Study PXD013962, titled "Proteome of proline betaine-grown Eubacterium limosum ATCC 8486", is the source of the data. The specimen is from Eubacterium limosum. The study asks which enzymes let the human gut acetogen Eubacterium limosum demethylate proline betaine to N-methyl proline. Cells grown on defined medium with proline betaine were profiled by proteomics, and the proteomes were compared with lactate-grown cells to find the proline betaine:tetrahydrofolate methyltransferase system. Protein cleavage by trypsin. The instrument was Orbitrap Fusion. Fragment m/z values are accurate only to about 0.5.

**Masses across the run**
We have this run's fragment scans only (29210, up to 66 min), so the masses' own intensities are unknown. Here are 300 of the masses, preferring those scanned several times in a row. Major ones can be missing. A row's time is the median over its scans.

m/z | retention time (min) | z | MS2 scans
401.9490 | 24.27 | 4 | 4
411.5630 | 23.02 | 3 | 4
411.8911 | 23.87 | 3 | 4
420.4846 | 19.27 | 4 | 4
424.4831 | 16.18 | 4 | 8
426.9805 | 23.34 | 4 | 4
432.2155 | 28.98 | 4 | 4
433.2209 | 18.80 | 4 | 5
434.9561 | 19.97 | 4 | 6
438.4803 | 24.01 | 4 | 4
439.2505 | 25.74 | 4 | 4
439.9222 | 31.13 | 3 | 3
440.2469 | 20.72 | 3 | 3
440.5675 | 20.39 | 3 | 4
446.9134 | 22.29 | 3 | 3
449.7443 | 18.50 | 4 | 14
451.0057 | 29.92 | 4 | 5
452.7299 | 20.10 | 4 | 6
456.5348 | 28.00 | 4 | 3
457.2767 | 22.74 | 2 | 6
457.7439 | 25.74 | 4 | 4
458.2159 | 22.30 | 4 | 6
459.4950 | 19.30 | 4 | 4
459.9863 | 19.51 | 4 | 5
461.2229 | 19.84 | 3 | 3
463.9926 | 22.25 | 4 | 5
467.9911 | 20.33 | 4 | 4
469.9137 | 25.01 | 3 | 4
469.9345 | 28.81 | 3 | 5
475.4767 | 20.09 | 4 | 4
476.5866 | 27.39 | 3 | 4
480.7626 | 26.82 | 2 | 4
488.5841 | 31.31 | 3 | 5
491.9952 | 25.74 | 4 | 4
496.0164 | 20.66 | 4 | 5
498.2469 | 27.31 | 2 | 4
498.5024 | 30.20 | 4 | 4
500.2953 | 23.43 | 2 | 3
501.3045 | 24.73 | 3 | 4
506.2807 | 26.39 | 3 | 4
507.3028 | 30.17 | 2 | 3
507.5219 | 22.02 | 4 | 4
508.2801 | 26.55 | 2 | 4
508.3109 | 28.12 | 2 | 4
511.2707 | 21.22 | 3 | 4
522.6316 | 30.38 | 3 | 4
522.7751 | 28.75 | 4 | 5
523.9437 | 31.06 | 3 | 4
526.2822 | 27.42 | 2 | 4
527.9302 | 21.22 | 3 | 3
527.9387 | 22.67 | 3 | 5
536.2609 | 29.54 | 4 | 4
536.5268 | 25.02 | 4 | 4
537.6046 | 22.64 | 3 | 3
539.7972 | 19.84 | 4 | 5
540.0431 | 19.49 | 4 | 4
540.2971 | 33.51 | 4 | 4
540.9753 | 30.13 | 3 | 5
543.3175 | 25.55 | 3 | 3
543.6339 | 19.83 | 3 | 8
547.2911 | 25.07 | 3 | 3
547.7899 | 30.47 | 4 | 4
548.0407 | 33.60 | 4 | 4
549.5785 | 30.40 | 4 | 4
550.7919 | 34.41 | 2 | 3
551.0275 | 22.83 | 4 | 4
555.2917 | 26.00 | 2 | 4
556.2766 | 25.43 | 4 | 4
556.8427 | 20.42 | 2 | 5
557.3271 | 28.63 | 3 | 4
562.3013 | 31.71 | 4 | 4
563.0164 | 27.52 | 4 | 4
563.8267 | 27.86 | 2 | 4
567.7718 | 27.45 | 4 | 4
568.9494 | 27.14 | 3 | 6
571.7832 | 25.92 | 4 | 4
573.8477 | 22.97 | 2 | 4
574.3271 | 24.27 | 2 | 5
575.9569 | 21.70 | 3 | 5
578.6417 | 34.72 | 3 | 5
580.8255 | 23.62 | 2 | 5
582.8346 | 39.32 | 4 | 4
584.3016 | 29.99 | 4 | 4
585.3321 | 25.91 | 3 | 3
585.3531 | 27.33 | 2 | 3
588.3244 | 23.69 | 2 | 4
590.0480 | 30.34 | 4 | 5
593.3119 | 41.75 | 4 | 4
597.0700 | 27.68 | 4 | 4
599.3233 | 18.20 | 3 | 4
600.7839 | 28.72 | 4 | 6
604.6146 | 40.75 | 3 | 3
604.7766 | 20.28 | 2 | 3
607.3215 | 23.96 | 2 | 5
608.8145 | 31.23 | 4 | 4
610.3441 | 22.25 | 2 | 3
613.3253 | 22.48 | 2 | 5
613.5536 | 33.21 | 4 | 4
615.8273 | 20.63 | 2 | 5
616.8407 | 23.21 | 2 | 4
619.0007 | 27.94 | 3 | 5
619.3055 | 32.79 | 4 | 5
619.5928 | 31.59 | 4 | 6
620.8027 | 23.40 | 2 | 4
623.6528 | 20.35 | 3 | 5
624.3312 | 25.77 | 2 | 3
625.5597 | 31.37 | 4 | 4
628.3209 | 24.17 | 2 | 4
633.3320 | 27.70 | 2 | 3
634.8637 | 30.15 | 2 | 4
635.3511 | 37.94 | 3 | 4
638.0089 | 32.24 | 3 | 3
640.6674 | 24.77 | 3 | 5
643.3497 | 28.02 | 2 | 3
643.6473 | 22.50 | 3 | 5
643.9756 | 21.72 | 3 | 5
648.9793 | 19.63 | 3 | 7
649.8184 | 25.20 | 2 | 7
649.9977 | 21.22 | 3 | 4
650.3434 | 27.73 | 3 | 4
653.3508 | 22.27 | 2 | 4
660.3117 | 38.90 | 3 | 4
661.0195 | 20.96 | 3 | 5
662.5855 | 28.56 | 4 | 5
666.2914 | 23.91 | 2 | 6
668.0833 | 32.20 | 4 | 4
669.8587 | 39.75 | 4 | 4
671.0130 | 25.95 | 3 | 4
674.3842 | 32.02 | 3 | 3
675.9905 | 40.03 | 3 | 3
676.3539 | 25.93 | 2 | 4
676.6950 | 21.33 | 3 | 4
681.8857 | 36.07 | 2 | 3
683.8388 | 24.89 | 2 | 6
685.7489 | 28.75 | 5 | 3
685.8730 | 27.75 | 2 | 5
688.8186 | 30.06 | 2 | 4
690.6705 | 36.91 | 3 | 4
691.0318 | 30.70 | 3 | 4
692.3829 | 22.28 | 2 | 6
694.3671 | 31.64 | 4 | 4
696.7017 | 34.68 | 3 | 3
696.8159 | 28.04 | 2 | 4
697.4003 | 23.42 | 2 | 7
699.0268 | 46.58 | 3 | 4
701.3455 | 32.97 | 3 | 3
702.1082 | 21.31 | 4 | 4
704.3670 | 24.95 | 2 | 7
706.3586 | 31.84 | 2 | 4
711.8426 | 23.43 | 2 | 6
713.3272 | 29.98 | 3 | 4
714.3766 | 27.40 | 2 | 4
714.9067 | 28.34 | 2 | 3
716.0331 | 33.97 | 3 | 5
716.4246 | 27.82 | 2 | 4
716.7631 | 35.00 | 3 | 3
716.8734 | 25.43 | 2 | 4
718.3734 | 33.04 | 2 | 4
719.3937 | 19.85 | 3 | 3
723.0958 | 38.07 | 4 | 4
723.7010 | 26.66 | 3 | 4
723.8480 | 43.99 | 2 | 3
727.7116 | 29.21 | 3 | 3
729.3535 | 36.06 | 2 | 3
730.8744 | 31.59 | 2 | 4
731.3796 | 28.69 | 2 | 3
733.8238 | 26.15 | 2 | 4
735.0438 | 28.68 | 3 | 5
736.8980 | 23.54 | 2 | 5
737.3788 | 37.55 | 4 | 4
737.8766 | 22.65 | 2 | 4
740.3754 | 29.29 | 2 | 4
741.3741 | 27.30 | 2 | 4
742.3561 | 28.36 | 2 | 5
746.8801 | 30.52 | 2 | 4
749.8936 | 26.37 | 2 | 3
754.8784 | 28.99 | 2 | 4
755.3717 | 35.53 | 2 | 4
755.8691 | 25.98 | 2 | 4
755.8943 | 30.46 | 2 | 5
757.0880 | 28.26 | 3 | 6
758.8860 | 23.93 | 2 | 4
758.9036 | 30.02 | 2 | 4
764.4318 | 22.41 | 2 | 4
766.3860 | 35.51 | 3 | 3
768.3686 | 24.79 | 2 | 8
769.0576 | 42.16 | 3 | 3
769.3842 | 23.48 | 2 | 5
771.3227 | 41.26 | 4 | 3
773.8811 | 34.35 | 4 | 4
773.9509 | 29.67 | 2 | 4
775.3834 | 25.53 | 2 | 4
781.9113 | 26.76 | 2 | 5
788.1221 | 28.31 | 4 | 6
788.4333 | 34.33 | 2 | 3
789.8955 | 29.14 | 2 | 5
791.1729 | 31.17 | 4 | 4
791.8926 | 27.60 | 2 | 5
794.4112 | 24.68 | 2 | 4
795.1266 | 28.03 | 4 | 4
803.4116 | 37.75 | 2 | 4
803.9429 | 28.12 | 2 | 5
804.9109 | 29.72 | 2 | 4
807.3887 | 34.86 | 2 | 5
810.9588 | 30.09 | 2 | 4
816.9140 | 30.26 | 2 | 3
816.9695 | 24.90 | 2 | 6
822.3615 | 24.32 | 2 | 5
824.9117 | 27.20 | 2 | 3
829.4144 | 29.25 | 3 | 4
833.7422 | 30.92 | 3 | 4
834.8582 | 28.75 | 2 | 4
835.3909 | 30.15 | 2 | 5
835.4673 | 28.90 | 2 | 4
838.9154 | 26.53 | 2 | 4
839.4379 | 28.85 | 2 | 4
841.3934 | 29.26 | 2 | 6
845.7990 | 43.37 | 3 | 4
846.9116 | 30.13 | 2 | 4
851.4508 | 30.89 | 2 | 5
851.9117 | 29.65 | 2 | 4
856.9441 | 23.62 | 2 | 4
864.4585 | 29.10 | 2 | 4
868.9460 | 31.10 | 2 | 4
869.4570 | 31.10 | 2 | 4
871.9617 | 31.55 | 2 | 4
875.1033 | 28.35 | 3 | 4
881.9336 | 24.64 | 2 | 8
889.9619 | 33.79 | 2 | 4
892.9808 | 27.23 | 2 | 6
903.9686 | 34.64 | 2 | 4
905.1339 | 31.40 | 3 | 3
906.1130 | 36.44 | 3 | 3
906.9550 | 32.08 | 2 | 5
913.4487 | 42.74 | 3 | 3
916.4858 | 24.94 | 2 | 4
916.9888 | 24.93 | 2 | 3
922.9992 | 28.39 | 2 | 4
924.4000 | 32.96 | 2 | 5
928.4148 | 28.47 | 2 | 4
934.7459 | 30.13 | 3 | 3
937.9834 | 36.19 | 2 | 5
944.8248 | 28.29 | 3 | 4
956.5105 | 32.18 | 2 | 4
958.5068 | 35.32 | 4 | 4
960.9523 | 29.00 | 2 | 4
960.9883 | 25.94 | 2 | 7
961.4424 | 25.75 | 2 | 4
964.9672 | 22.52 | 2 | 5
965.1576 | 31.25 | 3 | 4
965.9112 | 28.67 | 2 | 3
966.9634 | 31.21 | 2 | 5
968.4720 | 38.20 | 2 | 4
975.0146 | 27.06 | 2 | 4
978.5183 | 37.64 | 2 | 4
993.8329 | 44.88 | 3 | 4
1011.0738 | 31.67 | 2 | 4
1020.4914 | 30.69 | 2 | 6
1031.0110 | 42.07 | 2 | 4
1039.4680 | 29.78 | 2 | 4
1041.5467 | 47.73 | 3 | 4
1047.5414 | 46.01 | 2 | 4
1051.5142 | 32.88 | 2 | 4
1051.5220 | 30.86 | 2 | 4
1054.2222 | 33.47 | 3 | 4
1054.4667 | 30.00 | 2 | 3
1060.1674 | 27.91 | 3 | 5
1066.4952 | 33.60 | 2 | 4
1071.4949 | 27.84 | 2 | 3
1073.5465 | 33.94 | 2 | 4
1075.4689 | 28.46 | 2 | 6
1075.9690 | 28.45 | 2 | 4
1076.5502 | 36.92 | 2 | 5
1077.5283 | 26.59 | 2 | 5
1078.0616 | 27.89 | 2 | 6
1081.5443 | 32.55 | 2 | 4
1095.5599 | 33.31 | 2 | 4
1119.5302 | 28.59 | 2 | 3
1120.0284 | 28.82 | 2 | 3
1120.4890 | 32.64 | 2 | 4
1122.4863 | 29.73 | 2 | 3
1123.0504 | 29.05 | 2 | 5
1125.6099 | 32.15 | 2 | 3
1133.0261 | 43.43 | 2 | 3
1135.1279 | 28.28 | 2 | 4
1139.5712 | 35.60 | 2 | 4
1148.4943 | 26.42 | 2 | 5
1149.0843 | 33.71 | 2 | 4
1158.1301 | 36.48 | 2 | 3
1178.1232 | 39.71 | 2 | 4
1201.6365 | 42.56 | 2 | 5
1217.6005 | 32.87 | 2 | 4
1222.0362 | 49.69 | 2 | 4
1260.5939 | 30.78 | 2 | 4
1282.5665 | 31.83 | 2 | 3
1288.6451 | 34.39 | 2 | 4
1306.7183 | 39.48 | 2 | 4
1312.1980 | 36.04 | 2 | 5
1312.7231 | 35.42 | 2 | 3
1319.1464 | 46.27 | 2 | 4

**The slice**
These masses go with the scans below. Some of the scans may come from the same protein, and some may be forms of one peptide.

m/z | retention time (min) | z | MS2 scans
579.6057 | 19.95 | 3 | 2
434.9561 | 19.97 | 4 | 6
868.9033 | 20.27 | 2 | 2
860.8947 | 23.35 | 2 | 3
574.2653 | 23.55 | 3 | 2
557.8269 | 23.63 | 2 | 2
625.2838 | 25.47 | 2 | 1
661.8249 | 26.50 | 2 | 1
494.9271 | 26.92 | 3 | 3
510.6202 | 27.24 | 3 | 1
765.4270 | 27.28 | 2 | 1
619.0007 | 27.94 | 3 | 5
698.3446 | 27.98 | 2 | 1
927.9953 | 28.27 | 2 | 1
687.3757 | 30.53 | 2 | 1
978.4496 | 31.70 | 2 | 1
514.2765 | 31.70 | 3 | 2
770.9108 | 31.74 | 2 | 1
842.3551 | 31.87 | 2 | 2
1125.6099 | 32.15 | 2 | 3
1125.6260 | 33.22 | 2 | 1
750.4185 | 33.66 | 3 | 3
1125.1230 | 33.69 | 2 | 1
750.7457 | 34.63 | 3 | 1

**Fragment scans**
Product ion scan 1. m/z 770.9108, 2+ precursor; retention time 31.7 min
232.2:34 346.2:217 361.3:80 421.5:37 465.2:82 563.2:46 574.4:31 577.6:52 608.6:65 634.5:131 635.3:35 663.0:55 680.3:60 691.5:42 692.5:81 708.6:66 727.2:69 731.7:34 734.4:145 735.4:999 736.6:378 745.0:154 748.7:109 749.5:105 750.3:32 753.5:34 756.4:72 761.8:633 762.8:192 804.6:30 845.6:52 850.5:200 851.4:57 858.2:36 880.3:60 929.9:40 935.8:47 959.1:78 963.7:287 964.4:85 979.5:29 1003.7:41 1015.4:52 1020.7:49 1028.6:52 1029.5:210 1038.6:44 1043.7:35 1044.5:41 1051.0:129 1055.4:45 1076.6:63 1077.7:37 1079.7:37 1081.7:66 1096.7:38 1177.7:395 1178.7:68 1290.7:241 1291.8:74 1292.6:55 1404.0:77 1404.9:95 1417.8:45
Fragment ions: 232.2 = y2, 346.2 = b3-H2O or b6^2, 361.3 = y3, 465.2 = b4, 634.5 = y5, 635.3 = y5 13C, 691.5 = b6, 749.5 = y6, 750.3 = y6 13C, 761.8 = parent-H2O^2, 850.5 = y7, 851.4 = y7 13C, 963.7 = y8, 1020.7 = b9, 1076.6 = y9, 1077.7 = y9 13C, 1177.7 = y10, 1178.7 = y10 13C, 1290.7 = y11, 1404.0 = y12
Ranked matches:
* HLLTILTDIC(+57.02)EGR (99%)
Protein: NADH dehydrogenase (B2M23_16040, A0AAC9W4I4)

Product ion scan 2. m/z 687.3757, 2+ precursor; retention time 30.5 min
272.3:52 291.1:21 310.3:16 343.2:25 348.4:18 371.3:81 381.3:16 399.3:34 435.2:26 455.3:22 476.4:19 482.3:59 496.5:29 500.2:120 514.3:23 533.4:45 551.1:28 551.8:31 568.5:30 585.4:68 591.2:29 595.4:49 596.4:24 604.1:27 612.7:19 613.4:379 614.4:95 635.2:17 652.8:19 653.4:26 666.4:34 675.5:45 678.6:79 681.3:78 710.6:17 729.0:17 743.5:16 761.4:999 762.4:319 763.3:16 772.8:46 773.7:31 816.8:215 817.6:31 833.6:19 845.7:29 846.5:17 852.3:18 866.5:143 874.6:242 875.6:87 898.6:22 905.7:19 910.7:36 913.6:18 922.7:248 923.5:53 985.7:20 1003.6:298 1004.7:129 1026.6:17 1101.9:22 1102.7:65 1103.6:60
Fragment ions: 272.3 = b3, 343.2 = a4, 371.3 = b4, 476.4 = y4, 482.3 = b5-H2O, 500.2 = b5, 533.4 = y5, 585.4 = a6, 595.4 = b6-H2O, 596.4 = b6-H2O 13C, 613.4 = b6, 614.4 = b6 13C, 678.6 = parent-H2O^2, 761.4 = y7, 762.4 = y7 13C, 874.6 = y8, 875.6 = y8 13C, 898.6 = b9, 1003.6 = y9, 1004.7 = y9 13C, 1102.7 = y10
Ranked matches:
* TGLVEIPMGSTLR (99%)
Protein: NADH dehydrogenase (B2M23_16040, A0AAC9W4I4)

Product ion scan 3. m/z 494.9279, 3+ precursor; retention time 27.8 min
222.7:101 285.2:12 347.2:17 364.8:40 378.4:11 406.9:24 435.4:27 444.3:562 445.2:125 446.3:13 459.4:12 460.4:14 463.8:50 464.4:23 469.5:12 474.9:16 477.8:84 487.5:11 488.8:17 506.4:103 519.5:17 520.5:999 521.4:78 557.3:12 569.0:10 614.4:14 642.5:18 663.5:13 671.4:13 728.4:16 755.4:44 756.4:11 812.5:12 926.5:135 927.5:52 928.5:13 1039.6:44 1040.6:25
Fragment ions: 222.7 = y4^2, 364.8 = y8^2, 406.9 = b7^2, 435.4 = b8^2, 444.3 = y4, 445.2 = y4 13C, 463.8 = b9^2, 520.5 = b10^2, 671.4 = y7, 728.4 = y8, 755.4 = b6, 756.4 = b6 13C, 926.5 = b9, 927.5 = b9 13C, 1039.6 = b10, 1040.6 = b10 13C
Ranked matches:
* HLIYDIGGGIPGDR (99%)
Protein: NADH dehydrogenase (B2M23_16040, A0AAC9W4I4)

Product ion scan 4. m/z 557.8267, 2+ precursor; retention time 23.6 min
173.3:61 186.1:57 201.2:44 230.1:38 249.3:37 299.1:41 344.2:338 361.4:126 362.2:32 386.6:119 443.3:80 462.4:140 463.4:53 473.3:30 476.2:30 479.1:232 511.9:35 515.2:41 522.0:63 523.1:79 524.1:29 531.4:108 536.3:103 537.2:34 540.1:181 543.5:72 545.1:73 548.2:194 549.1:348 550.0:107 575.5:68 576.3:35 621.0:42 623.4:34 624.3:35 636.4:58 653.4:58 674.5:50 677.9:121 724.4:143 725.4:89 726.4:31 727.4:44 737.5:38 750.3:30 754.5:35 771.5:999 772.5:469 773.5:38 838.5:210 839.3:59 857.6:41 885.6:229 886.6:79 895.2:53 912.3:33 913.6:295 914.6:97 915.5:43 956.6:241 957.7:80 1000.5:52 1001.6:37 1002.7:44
Fragment ions: 230.1 = b3, 344.2 = b4, 361.4 = y3, 362.2 = y3 13C, 386.6 = y7^2, 443.3 = y8^2, 462.4 = y4, 463.4 = y4 13C, 479.1 = y9^2, 549.1 = parent-H2O^2, 575.5 = y5, 636.4 = b7-NH3, 653.4 = b7, 674.5 = y6, 737.5 = b8-NH3, 754.5 = b8, 771.5 = y7, 772.5 = y7 13C, 838.5 = b9-NH3, 839.3 = b9-NH3 13C, 885.6 = y8, 886.6 = y8 13C, 956.6 = y9, 957.7 = y9 13C
Ranked matches:
* SAANPVLTTIK (99%)
Protein: NADH dehydrogenase (B2M23_16040, A0AAC9W4I4)

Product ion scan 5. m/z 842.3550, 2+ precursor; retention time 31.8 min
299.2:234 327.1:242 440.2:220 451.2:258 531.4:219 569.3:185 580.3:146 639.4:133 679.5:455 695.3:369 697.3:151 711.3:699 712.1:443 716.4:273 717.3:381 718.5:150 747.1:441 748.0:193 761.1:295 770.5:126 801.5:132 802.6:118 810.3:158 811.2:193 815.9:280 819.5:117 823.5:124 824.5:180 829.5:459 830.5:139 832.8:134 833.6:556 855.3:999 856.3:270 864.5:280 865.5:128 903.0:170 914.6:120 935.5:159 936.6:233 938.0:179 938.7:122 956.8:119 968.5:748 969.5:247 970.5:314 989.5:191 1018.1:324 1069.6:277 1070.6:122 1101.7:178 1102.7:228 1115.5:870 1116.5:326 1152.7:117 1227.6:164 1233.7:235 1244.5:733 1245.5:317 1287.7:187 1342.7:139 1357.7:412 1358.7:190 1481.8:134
Fragment ions: 299.2 = a2, 327.1 = b2, 440.2 = b3, 451.2 = y4, 569.3 = b4, 580.3 = y5, 679.5 = y11^2, 695.3 = y6, 716.4 = b5, 761.1 = y12^2, 801.5 = a6, 829.5 = b6, 830.5 = b6 13C, 833.6 = parent-H2O^2, 855.3 = y7, 856.3 = y7 13C, 968.5 = y8, 969.5 = y8 13C, 989.5 = b7, 1115.5 = y9, 1116.5 = y9 13C, 1233.7 = b9, 1244.5 = y10, 1245.5 = y10 13C, 1357.7 = y11, 1358.7 = y11 13C
Ranked matches:
* YYIEFLC(+57.02)DESC(+57.02)GK (99%)
Protein: NADH dehydrogenase (B2M23_16040, A0AAC9W4I4)

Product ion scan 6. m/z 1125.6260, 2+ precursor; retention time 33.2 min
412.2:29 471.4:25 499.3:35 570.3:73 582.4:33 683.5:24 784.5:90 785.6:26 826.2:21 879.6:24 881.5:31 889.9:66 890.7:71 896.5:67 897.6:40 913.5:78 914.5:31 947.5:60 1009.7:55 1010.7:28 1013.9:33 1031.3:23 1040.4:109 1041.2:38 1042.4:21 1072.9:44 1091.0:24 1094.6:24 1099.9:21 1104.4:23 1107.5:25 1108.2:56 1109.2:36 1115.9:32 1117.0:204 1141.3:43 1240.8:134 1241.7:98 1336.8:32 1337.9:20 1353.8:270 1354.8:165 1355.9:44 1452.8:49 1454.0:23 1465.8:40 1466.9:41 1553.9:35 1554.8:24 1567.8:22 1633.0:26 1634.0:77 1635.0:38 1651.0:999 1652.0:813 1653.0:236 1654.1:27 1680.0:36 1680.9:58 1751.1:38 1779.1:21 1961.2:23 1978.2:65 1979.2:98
Fragment ions: 471.4 = b4, 499.3 = y4, 570.3 = y5, 582.4 = b5-NH3, 683.5 = y6, 784.5 = y7, 785.6 = y7 13C, 826.2 = y15^2, 879.6 = b8-NH3, 913.5 = y8, 914.5 = y8 13C, 1009.7 = b9, 1010.7 = b9 13C, 1040.4 = y18^2, 1117.0 = parent-NH3^2, 1240.8 = y11, 1241.7 = y11 13C, 1353.8 = y12, 1354.8 = y12 13C, 1452.8 = y13, 1454.0 = y13 13C, 1465.8 = b13, 1466.9 = b13 13C, 1553.9 = y14, 1554.8 = y14 13C, 1633.0 = y15-H2O, 1634.0 = y15-NH3, 1635.0 = y15-NH3 13C, 1651.0 = y15, 1652.0 = y15 13C, 1680.0 = b15, 1751.1 = b16, 1779.1 = y16, 1961.2 = b18-NH3, 1978.2 = b18
Ranked matches:
* GLWNKPTVLNNVETLANIPR with an M+1 precursor (95%)
Protein: NADH dehydrogenase (B2M23_16040, A0AAC9W4I4)

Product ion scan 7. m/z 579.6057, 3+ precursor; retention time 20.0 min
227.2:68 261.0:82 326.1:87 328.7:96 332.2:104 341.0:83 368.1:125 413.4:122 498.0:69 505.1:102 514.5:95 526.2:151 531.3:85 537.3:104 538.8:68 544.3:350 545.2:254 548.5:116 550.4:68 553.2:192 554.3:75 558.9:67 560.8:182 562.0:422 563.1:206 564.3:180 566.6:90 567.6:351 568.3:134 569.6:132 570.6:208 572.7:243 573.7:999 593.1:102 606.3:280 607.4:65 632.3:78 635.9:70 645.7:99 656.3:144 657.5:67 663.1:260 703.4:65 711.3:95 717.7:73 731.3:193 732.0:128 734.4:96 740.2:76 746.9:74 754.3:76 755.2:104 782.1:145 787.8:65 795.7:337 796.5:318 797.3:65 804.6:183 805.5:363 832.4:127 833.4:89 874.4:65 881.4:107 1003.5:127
Fragment ions: 332.2 = y5^2, 368.1 = y6^2, 413.4 = y3, 526.2 = y4, 573.7 = parent-H2O^3, 606.3 = b9^2, 635.9 = y10^2, 663.1 = b10^2 or y5, 711.3 = b5, 731.3 = b11^2, 734.4 = y6, 795.7 = b12^2, 874.4 = b6, 1003.5 = b7
Ranked matches:
* YFRDEYEAHIHEK (99%)
Protein: NADH dehydrogenase (B2M23_16040, A0AAC9W4I4)

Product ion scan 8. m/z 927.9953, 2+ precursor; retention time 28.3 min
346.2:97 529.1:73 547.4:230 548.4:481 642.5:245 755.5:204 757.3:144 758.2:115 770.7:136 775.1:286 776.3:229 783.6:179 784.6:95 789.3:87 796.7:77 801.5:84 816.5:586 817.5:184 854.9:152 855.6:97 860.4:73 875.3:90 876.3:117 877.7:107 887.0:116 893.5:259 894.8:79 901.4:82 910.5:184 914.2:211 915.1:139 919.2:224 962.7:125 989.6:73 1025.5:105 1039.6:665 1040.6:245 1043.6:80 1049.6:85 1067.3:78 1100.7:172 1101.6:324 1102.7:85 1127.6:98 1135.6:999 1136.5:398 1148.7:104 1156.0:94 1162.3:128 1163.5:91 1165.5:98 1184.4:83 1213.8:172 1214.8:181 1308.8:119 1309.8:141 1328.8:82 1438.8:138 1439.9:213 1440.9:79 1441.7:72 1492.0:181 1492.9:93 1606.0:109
Relative to scan 3, this peptide measures about 372.21 Da heavier. Recurring here: that scan's b6 and b10. Moved by the same mass: that scan's y4 to 816.5 (y7 here), y7 to 1043.6 (y10 here), y8 to 1100.7 (y11 here).
Fragment ions: 346.2 = b3-H2O, 547.4 = y4, 642.5 = b5, 755.5 = b6, 816.5 = y7, 817.5 = y7 13C, 919.2 = parent-H2O^2, 1039.6 = b10, 1040.6 = b10 13C, 1043.6 = y10, 1100.7 = y11, 1213.8 = y12, 1308.8 = b13, 1328.8 = y13, 1492.0 = y14, 1492.9 = y14 13C
Ranked matches:
* HLIYDIGGGIPGDRPFK (99%)
Protein: NADH dehydrogenase (B2M23_16040, A0AAC9W4I4)

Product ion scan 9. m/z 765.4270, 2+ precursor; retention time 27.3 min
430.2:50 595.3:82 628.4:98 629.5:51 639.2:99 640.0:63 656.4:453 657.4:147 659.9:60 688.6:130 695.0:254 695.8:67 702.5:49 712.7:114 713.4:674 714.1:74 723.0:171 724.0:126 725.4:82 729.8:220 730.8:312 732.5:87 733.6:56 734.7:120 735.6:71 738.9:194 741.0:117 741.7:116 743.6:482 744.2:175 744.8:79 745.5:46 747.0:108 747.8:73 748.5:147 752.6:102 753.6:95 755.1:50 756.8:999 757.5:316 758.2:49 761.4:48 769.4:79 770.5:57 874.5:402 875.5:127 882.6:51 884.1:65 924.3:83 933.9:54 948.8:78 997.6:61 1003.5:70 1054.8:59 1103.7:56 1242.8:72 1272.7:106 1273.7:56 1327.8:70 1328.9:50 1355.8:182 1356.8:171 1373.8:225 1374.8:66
Relative to scan 2, this peptide measures about 156.10 Da heavier. Shared peaks include scan 2's y7, y8 and y9. Moved by the same mass: scan 2's b5 to 656.4 (b6 here), b6 to 769.4 (b7 here).
Fragment ions: 628.4 = a6, 639.2 = b6-NH3, 656.4 = b6, 657.4 = b6 13C, 752.6 = b7-NH3, 756.8 = parent-H2O^2, 761.4 = y7, 769.4 = b7, 874.5 = y8, 875.5 = y8 13C, 997.6 = b9, 1003.5 = y9, 1242.8 = b12, 1272.7 = y12, 1273.7 = y12 13C, 1327.8 = a13, 1355.8 = b13, 1356.8 = b13 13C, 1373.8 = y13, 1374.8 = y13 13C
Ranked matches:
* RTGLVEIPMGSTLR (99%)
Protein: NADH dehydrogenase (B2M23_16040, A0AAC9W4I4)

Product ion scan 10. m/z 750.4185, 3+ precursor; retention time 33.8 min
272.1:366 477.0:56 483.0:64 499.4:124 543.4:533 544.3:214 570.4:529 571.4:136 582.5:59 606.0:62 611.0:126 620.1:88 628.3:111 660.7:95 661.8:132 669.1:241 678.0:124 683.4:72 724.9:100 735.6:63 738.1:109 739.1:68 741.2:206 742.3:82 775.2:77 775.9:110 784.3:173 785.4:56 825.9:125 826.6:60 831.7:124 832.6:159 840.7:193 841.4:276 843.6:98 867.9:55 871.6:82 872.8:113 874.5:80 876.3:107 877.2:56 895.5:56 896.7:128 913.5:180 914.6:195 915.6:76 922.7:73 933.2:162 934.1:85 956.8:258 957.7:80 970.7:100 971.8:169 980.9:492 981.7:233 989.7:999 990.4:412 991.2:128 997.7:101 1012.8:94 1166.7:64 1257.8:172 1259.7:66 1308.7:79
Fragment ions: 272.1 = y2, 499.4 = y4, 570.4 = y5, 571.4 = y5 13C, 669.1 = b12^2, 683.4 = y6, 784.3 = y7 or b14^2, 825.9 = y15^2, 831.7 = b15-H2O^2, 840.7 = b15^2, 876.3 = b16^2, 895.5 = y8-H2O, 913.5 = y8, 933.2 = b17^2, 980.9 = b18-H2O^2, 989.7 = b18^2, 1012.8 = y9
Ranked matches:
* GLWNKPTVLNNVETLANIPR (99%)
Protein: NADH dehydrogenase (B2M23_16040, A0AAC9W4I4)

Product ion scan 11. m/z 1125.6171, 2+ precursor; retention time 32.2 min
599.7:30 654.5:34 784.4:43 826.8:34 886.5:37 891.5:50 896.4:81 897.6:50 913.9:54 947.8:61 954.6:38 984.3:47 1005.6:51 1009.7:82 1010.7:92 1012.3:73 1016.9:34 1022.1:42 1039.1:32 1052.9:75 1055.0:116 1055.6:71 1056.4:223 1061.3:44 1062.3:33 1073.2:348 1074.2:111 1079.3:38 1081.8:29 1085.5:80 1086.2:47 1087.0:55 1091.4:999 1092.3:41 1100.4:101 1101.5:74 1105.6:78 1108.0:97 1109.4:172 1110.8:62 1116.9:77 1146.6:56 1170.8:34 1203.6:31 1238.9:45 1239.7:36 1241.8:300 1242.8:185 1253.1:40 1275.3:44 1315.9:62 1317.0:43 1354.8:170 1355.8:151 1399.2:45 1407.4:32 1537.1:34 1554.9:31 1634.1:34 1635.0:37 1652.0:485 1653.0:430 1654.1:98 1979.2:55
Fragment ions: 896.4 = b8, 897.6 = b8 13C, 947.8 = y17^2, 1009.7 = b9, 1105.6 = b10-H2O, 1241.8 = y11, 1242.8 = y11 13C, 1354.8 = y12, 1355.8 = y12 13C, 1554.9 = y14, 1634.1 = y15-H2O, 1652.0 = y15, 1653.0 = y15 13C, 1979.2 = b18
Ranked matches:
* GLWNKPTVLNN(+0.98)VETLANIPR (75%)
* GLWNKPTVLN(+0.98)NVETLANIPR (10%)
Protein: NADH dehydrogenase (B2M23_16040, A0AAC9W4I4)

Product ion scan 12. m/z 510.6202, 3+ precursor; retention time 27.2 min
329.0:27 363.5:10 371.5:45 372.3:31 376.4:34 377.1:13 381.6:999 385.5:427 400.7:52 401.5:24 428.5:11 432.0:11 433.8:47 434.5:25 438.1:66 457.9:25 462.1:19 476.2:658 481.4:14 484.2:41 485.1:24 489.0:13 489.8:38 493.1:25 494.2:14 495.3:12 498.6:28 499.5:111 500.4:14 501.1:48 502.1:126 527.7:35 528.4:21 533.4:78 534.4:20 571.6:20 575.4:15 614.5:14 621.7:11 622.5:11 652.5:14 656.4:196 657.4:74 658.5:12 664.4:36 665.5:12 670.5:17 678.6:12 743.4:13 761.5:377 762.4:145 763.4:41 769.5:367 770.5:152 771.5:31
The same neutral mass as scan 9, in a different charge state and at about the same time. Shared peaks include that scan's b6, b7 and y7.
Fragment ions: 381.6 = y7^2, 385.5 = b7^2, 433.8 = b8^2, 476.2 = y4, 499.5 = b9^2, 502.1 = y9^2, 533.4 = y5, 534.4 = y5 13C, 656.4 = b6, 657.4 = b6 13C, 664.4 = y6, 665.5 = y6 13C, 761.5 = y7, 762.4 = y7 13C, 769.5 = b7, 770.5 = b7 13C
Ranked matches:
* RTGLVEIPMGSTLR (99%)
Protein: NADH dehydrogenase (B2M23_16040, A0AAC9W4I4)

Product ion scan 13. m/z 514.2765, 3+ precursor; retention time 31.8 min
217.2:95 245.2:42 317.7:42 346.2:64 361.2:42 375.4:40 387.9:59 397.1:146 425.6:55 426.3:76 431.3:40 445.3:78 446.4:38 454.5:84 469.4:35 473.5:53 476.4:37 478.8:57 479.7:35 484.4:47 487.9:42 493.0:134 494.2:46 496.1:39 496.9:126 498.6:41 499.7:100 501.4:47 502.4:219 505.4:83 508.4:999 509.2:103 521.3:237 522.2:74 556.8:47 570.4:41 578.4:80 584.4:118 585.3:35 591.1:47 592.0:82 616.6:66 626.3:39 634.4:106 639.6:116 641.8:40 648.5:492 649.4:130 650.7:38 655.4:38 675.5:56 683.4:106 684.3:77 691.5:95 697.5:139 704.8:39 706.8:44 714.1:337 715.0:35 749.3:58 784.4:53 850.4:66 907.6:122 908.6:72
Same neutral mass as scan 1, at another charge and at about the same time. The peaks in common include that scan's b6, y3, y5, y6 and y7.
Fragment ions: 361.2 = y3, 375.4 = y6^2, 397.1 = b7^2, 454.5 = b8^2, 508.4 = parent-H2O^3, 521.3 = y4, 522.2 = y4 13C, 578.4 = b5, 634.4 = y5, 655.4 = b11^2, 691.5 = b6, 749.3 = y6, 850.4 = y7, 907.6 = b8, 908.6 = b8 13C
Ranked matches:
* HLLTILTDIC(+57.02)EGR (99%)
Protein: NADH dehydrogenase (B2M23_16040, A0AAC9W4I4)

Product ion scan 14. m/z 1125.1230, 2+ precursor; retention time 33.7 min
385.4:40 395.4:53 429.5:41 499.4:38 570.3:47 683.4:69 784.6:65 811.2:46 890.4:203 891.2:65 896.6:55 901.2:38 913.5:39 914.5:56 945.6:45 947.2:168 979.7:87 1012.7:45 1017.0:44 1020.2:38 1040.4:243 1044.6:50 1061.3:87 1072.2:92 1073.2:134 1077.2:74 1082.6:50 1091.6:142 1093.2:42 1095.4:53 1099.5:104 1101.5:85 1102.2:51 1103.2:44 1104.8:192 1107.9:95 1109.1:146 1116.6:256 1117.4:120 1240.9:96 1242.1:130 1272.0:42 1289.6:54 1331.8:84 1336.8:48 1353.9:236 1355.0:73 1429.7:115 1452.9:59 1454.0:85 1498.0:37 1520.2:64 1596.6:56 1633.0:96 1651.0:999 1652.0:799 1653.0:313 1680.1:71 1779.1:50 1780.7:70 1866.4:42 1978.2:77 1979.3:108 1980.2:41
The same neutral mass as scan 10, in a different charge state and at about the same time. Recurring here: scan 10's y4, y5, y6, y8 and y9.
Fragment ions: 385.4 = y3, 499.4 = y4, 570.3 = y5, 683.4 = y6, 784.6 = y7, 890.4 = y16^2, 913.5 = y8, 947.2 = y17^2, 1012.7 = y9, 1040.4 = y18^2, 1240.9 = y11, 1353.9 = y12, 1355.0 = y12 13C, 1452.9 = y13, 1633.0 = y15-H2O, 1651.0 = y15, 1652.0 = y15 13C, 1680.1 = b15, 1779.1 = y16, 1978.2 = b18, 1979.3 = b18 13C
Ranked matches:
* GLWNKPTVLNNVETLANIPR (99%)
Protein: NADH dehydrogenase (B2M23_16040, A0AAC9W4I4)

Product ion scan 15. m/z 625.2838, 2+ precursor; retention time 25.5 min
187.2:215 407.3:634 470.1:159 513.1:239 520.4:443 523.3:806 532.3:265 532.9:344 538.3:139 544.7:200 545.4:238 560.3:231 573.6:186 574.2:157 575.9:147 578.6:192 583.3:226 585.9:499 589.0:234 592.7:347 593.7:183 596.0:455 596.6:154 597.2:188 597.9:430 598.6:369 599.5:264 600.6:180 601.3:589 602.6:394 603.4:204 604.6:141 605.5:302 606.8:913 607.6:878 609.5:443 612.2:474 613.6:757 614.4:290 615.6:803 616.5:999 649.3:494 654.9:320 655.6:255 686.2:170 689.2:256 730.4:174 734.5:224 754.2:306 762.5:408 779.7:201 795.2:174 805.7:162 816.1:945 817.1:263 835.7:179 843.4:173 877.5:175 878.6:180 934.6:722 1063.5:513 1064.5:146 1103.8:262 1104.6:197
Fragment ions: 187.2 = b2, 407.3 = y3, 470.1 = b5-H2O, 520.4 = y4, 532.3 = y9^2, 583.3 = b6-H2O, 601.3 = b6, 616.5 = parent-H2O^2, 649.3 = y5, 730.4 = b7, 762.5 = y6, 843.4 = b8, 877.5 = y7, 934.6 = y8, 1063.5 = y9, 1064.5 = y9 13C
Ranked matches:
* GQ(+0.98)EGDIELMEK (98%)
Protein: NADH dehydrogenase (B2M23_16040, A0AAC9W4I4)

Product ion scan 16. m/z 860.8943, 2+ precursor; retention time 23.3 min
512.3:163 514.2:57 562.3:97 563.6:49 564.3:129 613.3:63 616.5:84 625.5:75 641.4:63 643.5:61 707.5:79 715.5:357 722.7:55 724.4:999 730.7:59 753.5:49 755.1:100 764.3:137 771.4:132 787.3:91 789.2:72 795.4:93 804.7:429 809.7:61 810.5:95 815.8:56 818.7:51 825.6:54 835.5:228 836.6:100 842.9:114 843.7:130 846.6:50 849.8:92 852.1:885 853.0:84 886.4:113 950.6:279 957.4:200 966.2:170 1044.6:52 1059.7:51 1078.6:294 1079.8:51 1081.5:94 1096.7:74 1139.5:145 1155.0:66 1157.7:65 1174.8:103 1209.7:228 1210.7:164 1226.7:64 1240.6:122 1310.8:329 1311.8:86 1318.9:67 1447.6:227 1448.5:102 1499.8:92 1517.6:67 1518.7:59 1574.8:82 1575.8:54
Fragment ions: 512.3 = b4, 564.3 = y5, 643.5 = b5, 715.5 = y13-H2O^2, 724.4 = y13^2, 753.5 = b6-H2O, 764.3 = y7, 771.4 = b6, 804.7 = y14^2, 835.5 = y8, 836.6 = y8 13C, 852.1 = parent-H2O^2, 886.4 = b7, 950.6 = y9, 957.4 = b8, 1044.6 = b9, 1078.6 = y10, 1139.5 = b10-H2O, 1157.7 = b10, 1209.7 = y11, 1210.7 = y11 13C, 1310.8 = y12, 1311.8 = y12 13C, 1447.6 = y13, 1448.5 = y13 13C, 1499.8 = b13-H2O, 1517.6 = b13, 1518.7 = b13 13C, 1574.8 = b14, 1575.8 = b14 13C
Ranked matches:
* IC(+57.02)HTMQDASLC(+57.02)SLGK (99%)
Protein: NADH dehydrogenase (B2M23_16040, A0AAC9W4I4)

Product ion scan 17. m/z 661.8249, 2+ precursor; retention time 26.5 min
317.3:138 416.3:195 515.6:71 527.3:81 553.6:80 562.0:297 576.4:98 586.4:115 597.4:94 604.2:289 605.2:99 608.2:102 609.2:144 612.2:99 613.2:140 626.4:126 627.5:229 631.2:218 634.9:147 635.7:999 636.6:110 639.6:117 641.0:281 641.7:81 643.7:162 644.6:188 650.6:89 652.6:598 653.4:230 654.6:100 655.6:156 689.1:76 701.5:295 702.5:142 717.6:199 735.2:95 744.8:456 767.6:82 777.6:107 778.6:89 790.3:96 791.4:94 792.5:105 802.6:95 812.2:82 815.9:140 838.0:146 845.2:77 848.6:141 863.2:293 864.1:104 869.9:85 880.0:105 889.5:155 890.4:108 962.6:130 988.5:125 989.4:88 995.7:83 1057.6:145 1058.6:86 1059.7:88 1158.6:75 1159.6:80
Fragment ions: 317.3 = y3, 416.3 = y4, 515.6 = y5, 562.0 = y10^2, 586.4 = y6, 597.4 = y11^2, 604.2 = b5-H2O, 652.6 = parent-H2O^2, 701.5 = y7, 702.5 = y7 13C, 790.3 = b7-H2O, 848.6 = y8, 889.5 = b8-H2O, 890.4 = b8-H2O 13C, 962.6 = y9, 988.5 = b9-H2O, 1158.6 = b11-H2O, 1159.6 = b11-NH3
Ranked matches:
* EAC(+57.02)NFDAVVAVK (99%)
Protein: NADH dehydrogenase (B2M23_16040, A0AAC9W4I4)

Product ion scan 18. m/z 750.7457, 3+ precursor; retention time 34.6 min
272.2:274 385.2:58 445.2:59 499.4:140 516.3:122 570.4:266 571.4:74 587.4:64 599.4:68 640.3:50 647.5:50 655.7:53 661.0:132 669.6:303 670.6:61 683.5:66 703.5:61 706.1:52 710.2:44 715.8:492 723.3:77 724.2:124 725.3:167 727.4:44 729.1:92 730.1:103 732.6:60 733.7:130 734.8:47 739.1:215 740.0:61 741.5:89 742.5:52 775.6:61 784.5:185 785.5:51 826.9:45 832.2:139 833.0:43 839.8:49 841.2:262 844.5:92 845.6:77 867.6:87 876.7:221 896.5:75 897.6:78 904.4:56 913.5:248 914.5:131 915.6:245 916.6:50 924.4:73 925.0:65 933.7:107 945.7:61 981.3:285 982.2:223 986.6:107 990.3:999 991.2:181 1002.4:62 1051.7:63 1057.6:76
Fragment ions: 272.2 = y2, 385.2 = y3, 499.4 = y4, 570.4 = y5, 571.4 = y5 13C, 599.4 = b5, 669.6 = b12^2, 683.5 = y6, 727.4 = y13^2, 733.7 = b13^2, 784.5 = y7, 785.5 = y7 13C, 832.2 = b15-H2O^2, 841.2 = b15^2, 867.6 = b16-H2O^2, 876.7 = b16^2, 913.5 = y8, 914.5 = y8 13C, 933.7 = b17^2, 990.3 = b18^2
Ranked matches:
* GLWNKPTVLN(+0.98)NVETLANIPR (50%)
* GLWNKPTVLNN(+0.98)VETLANIPR (40%)
Protein: NADH dehydrogenase (B2M23_16040, A0AAC9W4I4)

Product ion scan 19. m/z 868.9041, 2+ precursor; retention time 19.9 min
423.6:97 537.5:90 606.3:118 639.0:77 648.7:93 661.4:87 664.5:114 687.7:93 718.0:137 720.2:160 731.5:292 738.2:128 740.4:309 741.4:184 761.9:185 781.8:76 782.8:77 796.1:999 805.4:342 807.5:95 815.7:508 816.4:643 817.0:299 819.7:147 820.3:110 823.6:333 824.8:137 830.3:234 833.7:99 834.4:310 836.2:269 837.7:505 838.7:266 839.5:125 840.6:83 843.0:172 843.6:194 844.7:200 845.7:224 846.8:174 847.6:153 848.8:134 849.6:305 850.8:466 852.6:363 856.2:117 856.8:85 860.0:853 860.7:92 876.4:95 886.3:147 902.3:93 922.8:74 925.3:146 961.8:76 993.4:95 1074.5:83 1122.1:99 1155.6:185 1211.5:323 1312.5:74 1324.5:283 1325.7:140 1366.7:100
Fragment ions: 731.5 = b11^2, 796.1 = b12^2, 860.0 = parent-H2O^2, 1074.5 = b8, 1155.6 = y9, 1211.5 = b9, 1324.5 = b10, 1325.7 = b10 13C
Ranked matches:
* YFRDEYEAHIHEK (95%)
Protein: NADH dehydrogenase (B2M23_16040, A0AAC9W4I4)

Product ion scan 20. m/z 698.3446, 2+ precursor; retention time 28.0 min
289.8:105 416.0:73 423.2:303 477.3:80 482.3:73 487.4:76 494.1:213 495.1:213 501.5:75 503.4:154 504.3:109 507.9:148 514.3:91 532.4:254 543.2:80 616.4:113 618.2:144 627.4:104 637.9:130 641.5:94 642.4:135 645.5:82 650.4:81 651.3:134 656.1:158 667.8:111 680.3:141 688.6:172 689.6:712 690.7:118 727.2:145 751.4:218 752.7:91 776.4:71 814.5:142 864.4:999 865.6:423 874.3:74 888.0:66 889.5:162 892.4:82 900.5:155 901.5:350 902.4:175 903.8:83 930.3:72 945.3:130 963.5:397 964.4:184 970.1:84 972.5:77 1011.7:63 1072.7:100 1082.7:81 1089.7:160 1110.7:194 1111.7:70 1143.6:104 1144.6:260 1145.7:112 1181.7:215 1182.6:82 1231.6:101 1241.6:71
Fragment ions: 482.3 = y8^2, 532.4 = b5, 627.4 = b6-H2O, 645.5 = b6, 689.6 = parent-H2O^2, 751.4 = y6, 864.4 = y7, 865.6 = y7 13C, 889.5 = b8, 963.5 = y8, 964.4 = y8 13C, 1089.7 = b10, 1110.7 = y9, 1111.7 = y9 13C, 1181.7 = y10, 1182.6 = y10 13C, 1231.6 = b11-H2O
Ranked matches:
* LTAFVIDEEAC(+57.02)K (99%)
Protein: NADH dehydrogenase (B2M23_16040, A0AAC9W4I4)

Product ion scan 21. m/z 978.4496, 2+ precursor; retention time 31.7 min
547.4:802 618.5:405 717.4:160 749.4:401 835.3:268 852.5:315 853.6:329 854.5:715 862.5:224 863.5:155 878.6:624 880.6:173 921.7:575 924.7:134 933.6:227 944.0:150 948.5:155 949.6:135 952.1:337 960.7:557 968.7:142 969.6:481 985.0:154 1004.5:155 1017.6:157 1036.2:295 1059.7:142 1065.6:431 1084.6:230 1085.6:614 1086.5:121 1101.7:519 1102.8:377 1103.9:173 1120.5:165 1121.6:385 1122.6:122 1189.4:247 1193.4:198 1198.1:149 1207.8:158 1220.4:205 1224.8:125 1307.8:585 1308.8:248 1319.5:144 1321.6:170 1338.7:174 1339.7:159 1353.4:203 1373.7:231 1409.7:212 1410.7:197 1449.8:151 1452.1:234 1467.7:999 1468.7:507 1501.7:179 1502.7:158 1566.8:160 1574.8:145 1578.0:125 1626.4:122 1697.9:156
Fragment ions: 547.4 = y5, 618.5 = y6, 749.4 = y7, 835.3 = b9, 862.5 = y8, 863.5 = y8 13C, 921.7 = y18^2, 933.6 = y9, 969.6 = parent-H2O^2, 1017.6 = y10-NH3, 1121.6 = y11, 1122.6 = y11 13C, 1207.8 = b13, 1307.8 = y13, 1308.8 = y13 13C, 1338.7 = b14, 1339.7 = b14 13C, 1409.7 = b15, 1410.7 = b15 13C, 1449.8 = y14-H2O, 1467.7 = y14, 1468.7 = y14 13C, 1566.8 = y15
Ranked matches:
* GGGAFVC(+57.02)GESTALMASVEGR (99%)
Protein: NADH dehydrogenase (B2M23_16040, A0AAC9W4I4)

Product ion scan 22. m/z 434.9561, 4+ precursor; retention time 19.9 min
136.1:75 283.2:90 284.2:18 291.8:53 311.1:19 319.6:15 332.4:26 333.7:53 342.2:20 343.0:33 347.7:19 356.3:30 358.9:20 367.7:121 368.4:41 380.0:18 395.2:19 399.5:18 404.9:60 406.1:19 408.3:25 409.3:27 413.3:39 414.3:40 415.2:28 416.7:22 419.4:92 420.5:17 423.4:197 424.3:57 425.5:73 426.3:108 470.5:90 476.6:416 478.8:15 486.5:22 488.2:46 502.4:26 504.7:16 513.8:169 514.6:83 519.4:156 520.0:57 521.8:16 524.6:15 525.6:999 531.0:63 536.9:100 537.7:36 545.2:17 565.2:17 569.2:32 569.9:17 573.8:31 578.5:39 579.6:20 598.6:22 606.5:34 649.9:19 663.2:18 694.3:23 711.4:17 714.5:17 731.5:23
The same neutral mass as scan 7, in a different charge state and at about the same time. Shared peaks include that scan's b9^2, b11^2, y3 and y6^2.
Fragment ions: 283.2 = a2, 367.7 = y6^2, 413.3 = y3, 423.4 = y7-H2O^2, 470.5 = y11-H2O^3, 476.6 = y11^3, 502.4 = b7^2, 513.8 = y8^2, 519.4 = y12-H2O^3, 525.6 = y12^3, 578.5 = y9^2, 606.5 = b9^2, 694.3 = b5-NH3, 731.5 = b11^2
Ranked matches:
* YFRDEYEAHIHEK (99%)
Protein: NADH dehydrogenase (B2M23_16040, A0AAC9W4I4)

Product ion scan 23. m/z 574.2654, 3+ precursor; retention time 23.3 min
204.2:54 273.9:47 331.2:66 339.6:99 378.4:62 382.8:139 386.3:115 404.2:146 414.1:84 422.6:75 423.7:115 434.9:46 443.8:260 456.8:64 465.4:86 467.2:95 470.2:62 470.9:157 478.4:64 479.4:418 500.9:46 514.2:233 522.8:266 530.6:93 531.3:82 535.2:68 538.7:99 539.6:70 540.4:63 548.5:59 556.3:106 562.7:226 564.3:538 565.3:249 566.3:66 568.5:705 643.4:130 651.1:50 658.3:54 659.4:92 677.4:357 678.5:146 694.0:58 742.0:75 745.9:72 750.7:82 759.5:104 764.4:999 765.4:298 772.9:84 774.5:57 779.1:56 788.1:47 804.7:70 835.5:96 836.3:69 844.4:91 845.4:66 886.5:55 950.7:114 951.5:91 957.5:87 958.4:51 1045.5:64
Same neutral mass as scan 16, at another charge and at about the same time. The peaks in common include scan 16's b5, b7, b8, y5, y7 and y8.
Fragment ions: 204.2 = y2, 382.8 = y7^2, 386.3 = y4-H2O or b6^2, 404.2 = y4, 443.8 = b7^2, 470.2 = b8-H2O^2, 479.4 = b8^2, 522.8 = b9^2, 564.3 = y5, 565.3 = y5 13C, 568.5 = parent-H2O^3, 643.4 = b5, 659.4 = b11^2 or y6-H2O, 677.4 = y6, 678.5 = y6 13C, 759.5 = b13^2, 764.4 = y7, 765.4 = y7 13C, 835.5 = y8, 886.5 = b7, 957.5 = b8, 958.4 = b8 13C
Ranked matches:
* IC(+57.02)HTMQDASLC(+57.02)SLGK (99%)
Protein: NADH dehydrogenase (B2M23_16040, A0AAC9W4I4)

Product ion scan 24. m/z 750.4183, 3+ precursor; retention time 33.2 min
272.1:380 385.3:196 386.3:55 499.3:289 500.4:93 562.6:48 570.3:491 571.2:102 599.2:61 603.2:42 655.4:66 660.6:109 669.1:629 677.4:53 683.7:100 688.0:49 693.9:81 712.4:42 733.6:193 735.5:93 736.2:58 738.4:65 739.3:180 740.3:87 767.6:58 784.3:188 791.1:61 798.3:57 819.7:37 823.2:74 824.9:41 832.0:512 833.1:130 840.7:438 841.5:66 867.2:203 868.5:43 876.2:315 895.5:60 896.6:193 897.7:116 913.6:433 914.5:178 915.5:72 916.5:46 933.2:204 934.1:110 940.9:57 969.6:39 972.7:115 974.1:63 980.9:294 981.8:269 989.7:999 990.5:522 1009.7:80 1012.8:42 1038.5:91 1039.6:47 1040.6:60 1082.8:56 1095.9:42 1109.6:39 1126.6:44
The same precursor as scan 10. Recurring here: scan 10's b16^2, b17^2, b18^2, y2, y4, y5, y8 and y9.
Fragment ions: 272.1 = y2, 385.3 = y3, 386.3 = y3 13C, 499.3 = y4, 500.4 = y4 13C, 562.6 = b10^2, 570.3 = y5, 571.2 = y5 13C, 599.2 = b5, 669.1 = b12^2, 677.4 = y12^2, 693.9 = y18^3, 733.6 = b13^2, 784.3 = y7 or b14^2, 840.7 = b15^2, 867.2 = b16-H2O^2, 876.2 = b16^2, 895.5 = y8-H2O, 896.6 = b8, 897.7 = b8 13C, 913.6 = y8, 914.5 = y8 13C, 933.2 = b17^2, 989.7 = b18^2, 1009.7 = b9, 1012.8 = y9, 1038.5 = b19^2, 1109.6 = y10-NH3, 1126.6 = y10
Ranked matches:
* GLWNKPTVLNNVETLANIPR (99%)
Protein: NADH dehydrogenase (B2M23_16040, A0AAC9W4I4)

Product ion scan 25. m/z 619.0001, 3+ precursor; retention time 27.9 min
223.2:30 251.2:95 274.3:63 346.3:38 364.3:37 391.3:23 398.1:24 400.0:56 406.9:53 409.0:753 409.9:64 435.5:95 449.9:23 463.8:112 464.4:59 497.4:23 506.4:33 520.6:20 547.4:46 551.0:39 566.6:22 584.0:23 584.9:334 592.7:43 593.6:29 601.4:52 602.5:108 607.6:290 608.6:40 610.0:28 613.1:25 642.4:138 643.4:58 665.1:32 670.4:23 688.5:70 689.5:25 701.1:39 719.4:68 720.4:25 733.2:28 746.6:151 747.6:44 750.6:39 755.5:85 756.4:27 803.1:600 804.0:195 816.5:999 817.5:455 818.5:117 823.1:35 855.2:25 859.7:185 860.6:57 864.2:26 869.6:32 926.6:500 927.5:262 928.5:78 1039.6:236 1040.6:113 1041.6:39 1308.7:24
The same neutral mass as scan 8, at another charge and at about the same time. Recurring here: scan 8's b5, b6, b10, b13, y4 and y7.
Fragment ions: 223.2 = a2, 251.2 = b2, 274.3 = y4^2, 346.3 = b3-H2O, 364.3 = b3, 391.3 = y3, 406.9 = b7^2, 409.0 = y7^2, 435.5 = b8^2, 463.8 = b9^2, 520.6 = b10^2, 547.4 = y4, 551.0 = y11^2, 607.6 = y12^2, 642.4 = b5, 643.4 = b5 13C, 665.1 = y13^2, 719.4 = y6, 720.4 = y6 13C, 733.2 = b14^2, 746.6 = y14^2, 755.5 = b6, 756.4 = b6 13C, 803.1 = y15^2, 816.5 = y7, 817.5 = y7 13C, 855.2 = b16^2, 859.7 = y16^2, 869.6 = b8, 926.6 = b9, 927.5 = b9 13C, 1039.6 = b10, 1040.6 = b10 13C, 1308.7 = b13
Ranked matches:
* HLIYDIGGGIPGDRPFK (99%)
Protein: NADH dehydrogenase (B2M23_16040, A0AAC9W4I4)

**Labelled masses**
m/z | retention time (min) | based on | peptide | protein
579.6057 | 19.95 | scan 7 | YFRDEYEAHIHEK | NADH dehydrogenase (A0AAC9W4I4)
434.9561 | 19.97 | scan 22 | YFRDEYEAHIHEK | NADH dehydrogenase (A0AAC9W4I4)
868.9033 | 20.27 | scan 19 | YFRDEYEAHIHEK | NADH dehydrogenase (A0AAC9W4I4)
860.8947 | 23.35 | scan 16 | IC(+57.02)HTMQDASLC(+57.02)SLGK | NADH dehydrogenase (A0AAC9W4I4)
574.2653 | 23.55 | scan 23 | IC(+57.02)HTMQDASLC(+57.02)SLGK | NADH dehydrogenase (A0AAC9W4I4)
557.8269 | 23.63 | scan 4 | SAANPVLTTIK | NADH dehydrogenase (A0AAC9W4I4)
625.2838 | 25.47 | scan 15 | GQ(+0.98)EGDIELMEK | NADH dehydrogenase (A0AAC9W4I4)
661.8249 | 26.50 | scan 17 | EAC(+57.02)NFDAVVAVK | NADH dehydrogenase (A0AAC9W4I4)
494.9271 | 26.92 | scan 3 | HLIYDIGGGIPGDR | NADH dehydrogenase (A0AAC9W4I4)
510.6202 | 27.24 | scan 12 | RTGLVEIPMGSTLR | NADH dehydrogenase (A0AAC9W4I4)
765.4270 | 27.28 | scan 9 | RTGLVEIPMGSTLR | NADH dehydrogenase (A0AAC9W4I4)
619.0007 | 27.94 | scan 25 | HLIYDIGGGIPGDRPFK | NADH dehydrogenase (A0AAC9W4I4)
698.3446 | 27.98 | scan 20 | LTAFVIDEEAC(+57.02)K | NADH dehydrogenase (A0AAC9W4I4)
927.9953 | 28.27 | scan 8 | HLIYDIGGGIPGDRPFK | NADH dehydrogenase (A0AAC9W4I4)
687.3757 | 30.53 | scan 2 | TGLVEIPMGSTLR | NADH dehydrogenase (A0AAC9W4I4)
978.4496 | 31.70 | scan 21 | GGGAFVC(+57.02)GESTALMASVEGR | NADH dehydrogenase (A0AAC9W4I4)
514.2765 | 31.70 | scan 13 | HLLTILTDIC(+57.02)EGR | NADH dehydrogenase (A0AAC9W4I4)
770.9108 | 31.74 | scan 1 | HLLTILTDIC(+57.02)EGR | NADH dehydrogenase (A0AAC9W4I4)
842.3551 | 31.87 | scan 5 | YYIEFLC(+57.02)DESC(+57.02)GK | NADH dehydrogenase (A0AAC9W4I4)
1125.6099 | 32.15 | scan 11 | GLWNKPTVLNN(+0.98)VETLANIPR (site uncertain) | NADH dehydrogenase (A0AAC9W4I4)
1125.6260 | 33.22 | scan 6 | GLWNKPTVLNNVETLANIPR with an M+1 precursor | NADH dehydrogenase (A0AAC9W4I4)
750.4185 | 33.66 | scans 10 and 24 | GLWNKPTVLNNVETLANIPR | NADH dehydrogenase (A0AAC9W4I4)
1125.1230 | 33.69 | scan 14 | GLWNKPTVLNNVETLANIPR | NADH dehydrogenase (A0AAC9W4I4)
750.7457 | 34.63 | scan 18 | GLWNKPTVLN(+0.98)NVETLANIPR (site uncertain) | NADH dehydrogenase (A0AAC9W4I4)

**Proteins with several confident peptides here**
- Scans 1, 2, 3, 4, 5, 6, 7, 8, 9, 10, 11, 12, 13, 14, 15, 16, 17, 18, 19, 20, 21, 22, 23, 24 and 25: 14 peptides of NADH dehydrogenase (B2M23_16040, A0AAC9W4I4). These scans cover residues 275-294, 309-328, 359-389, 442-454, 464-526, 536-547 and 584-595 of its 599 residues.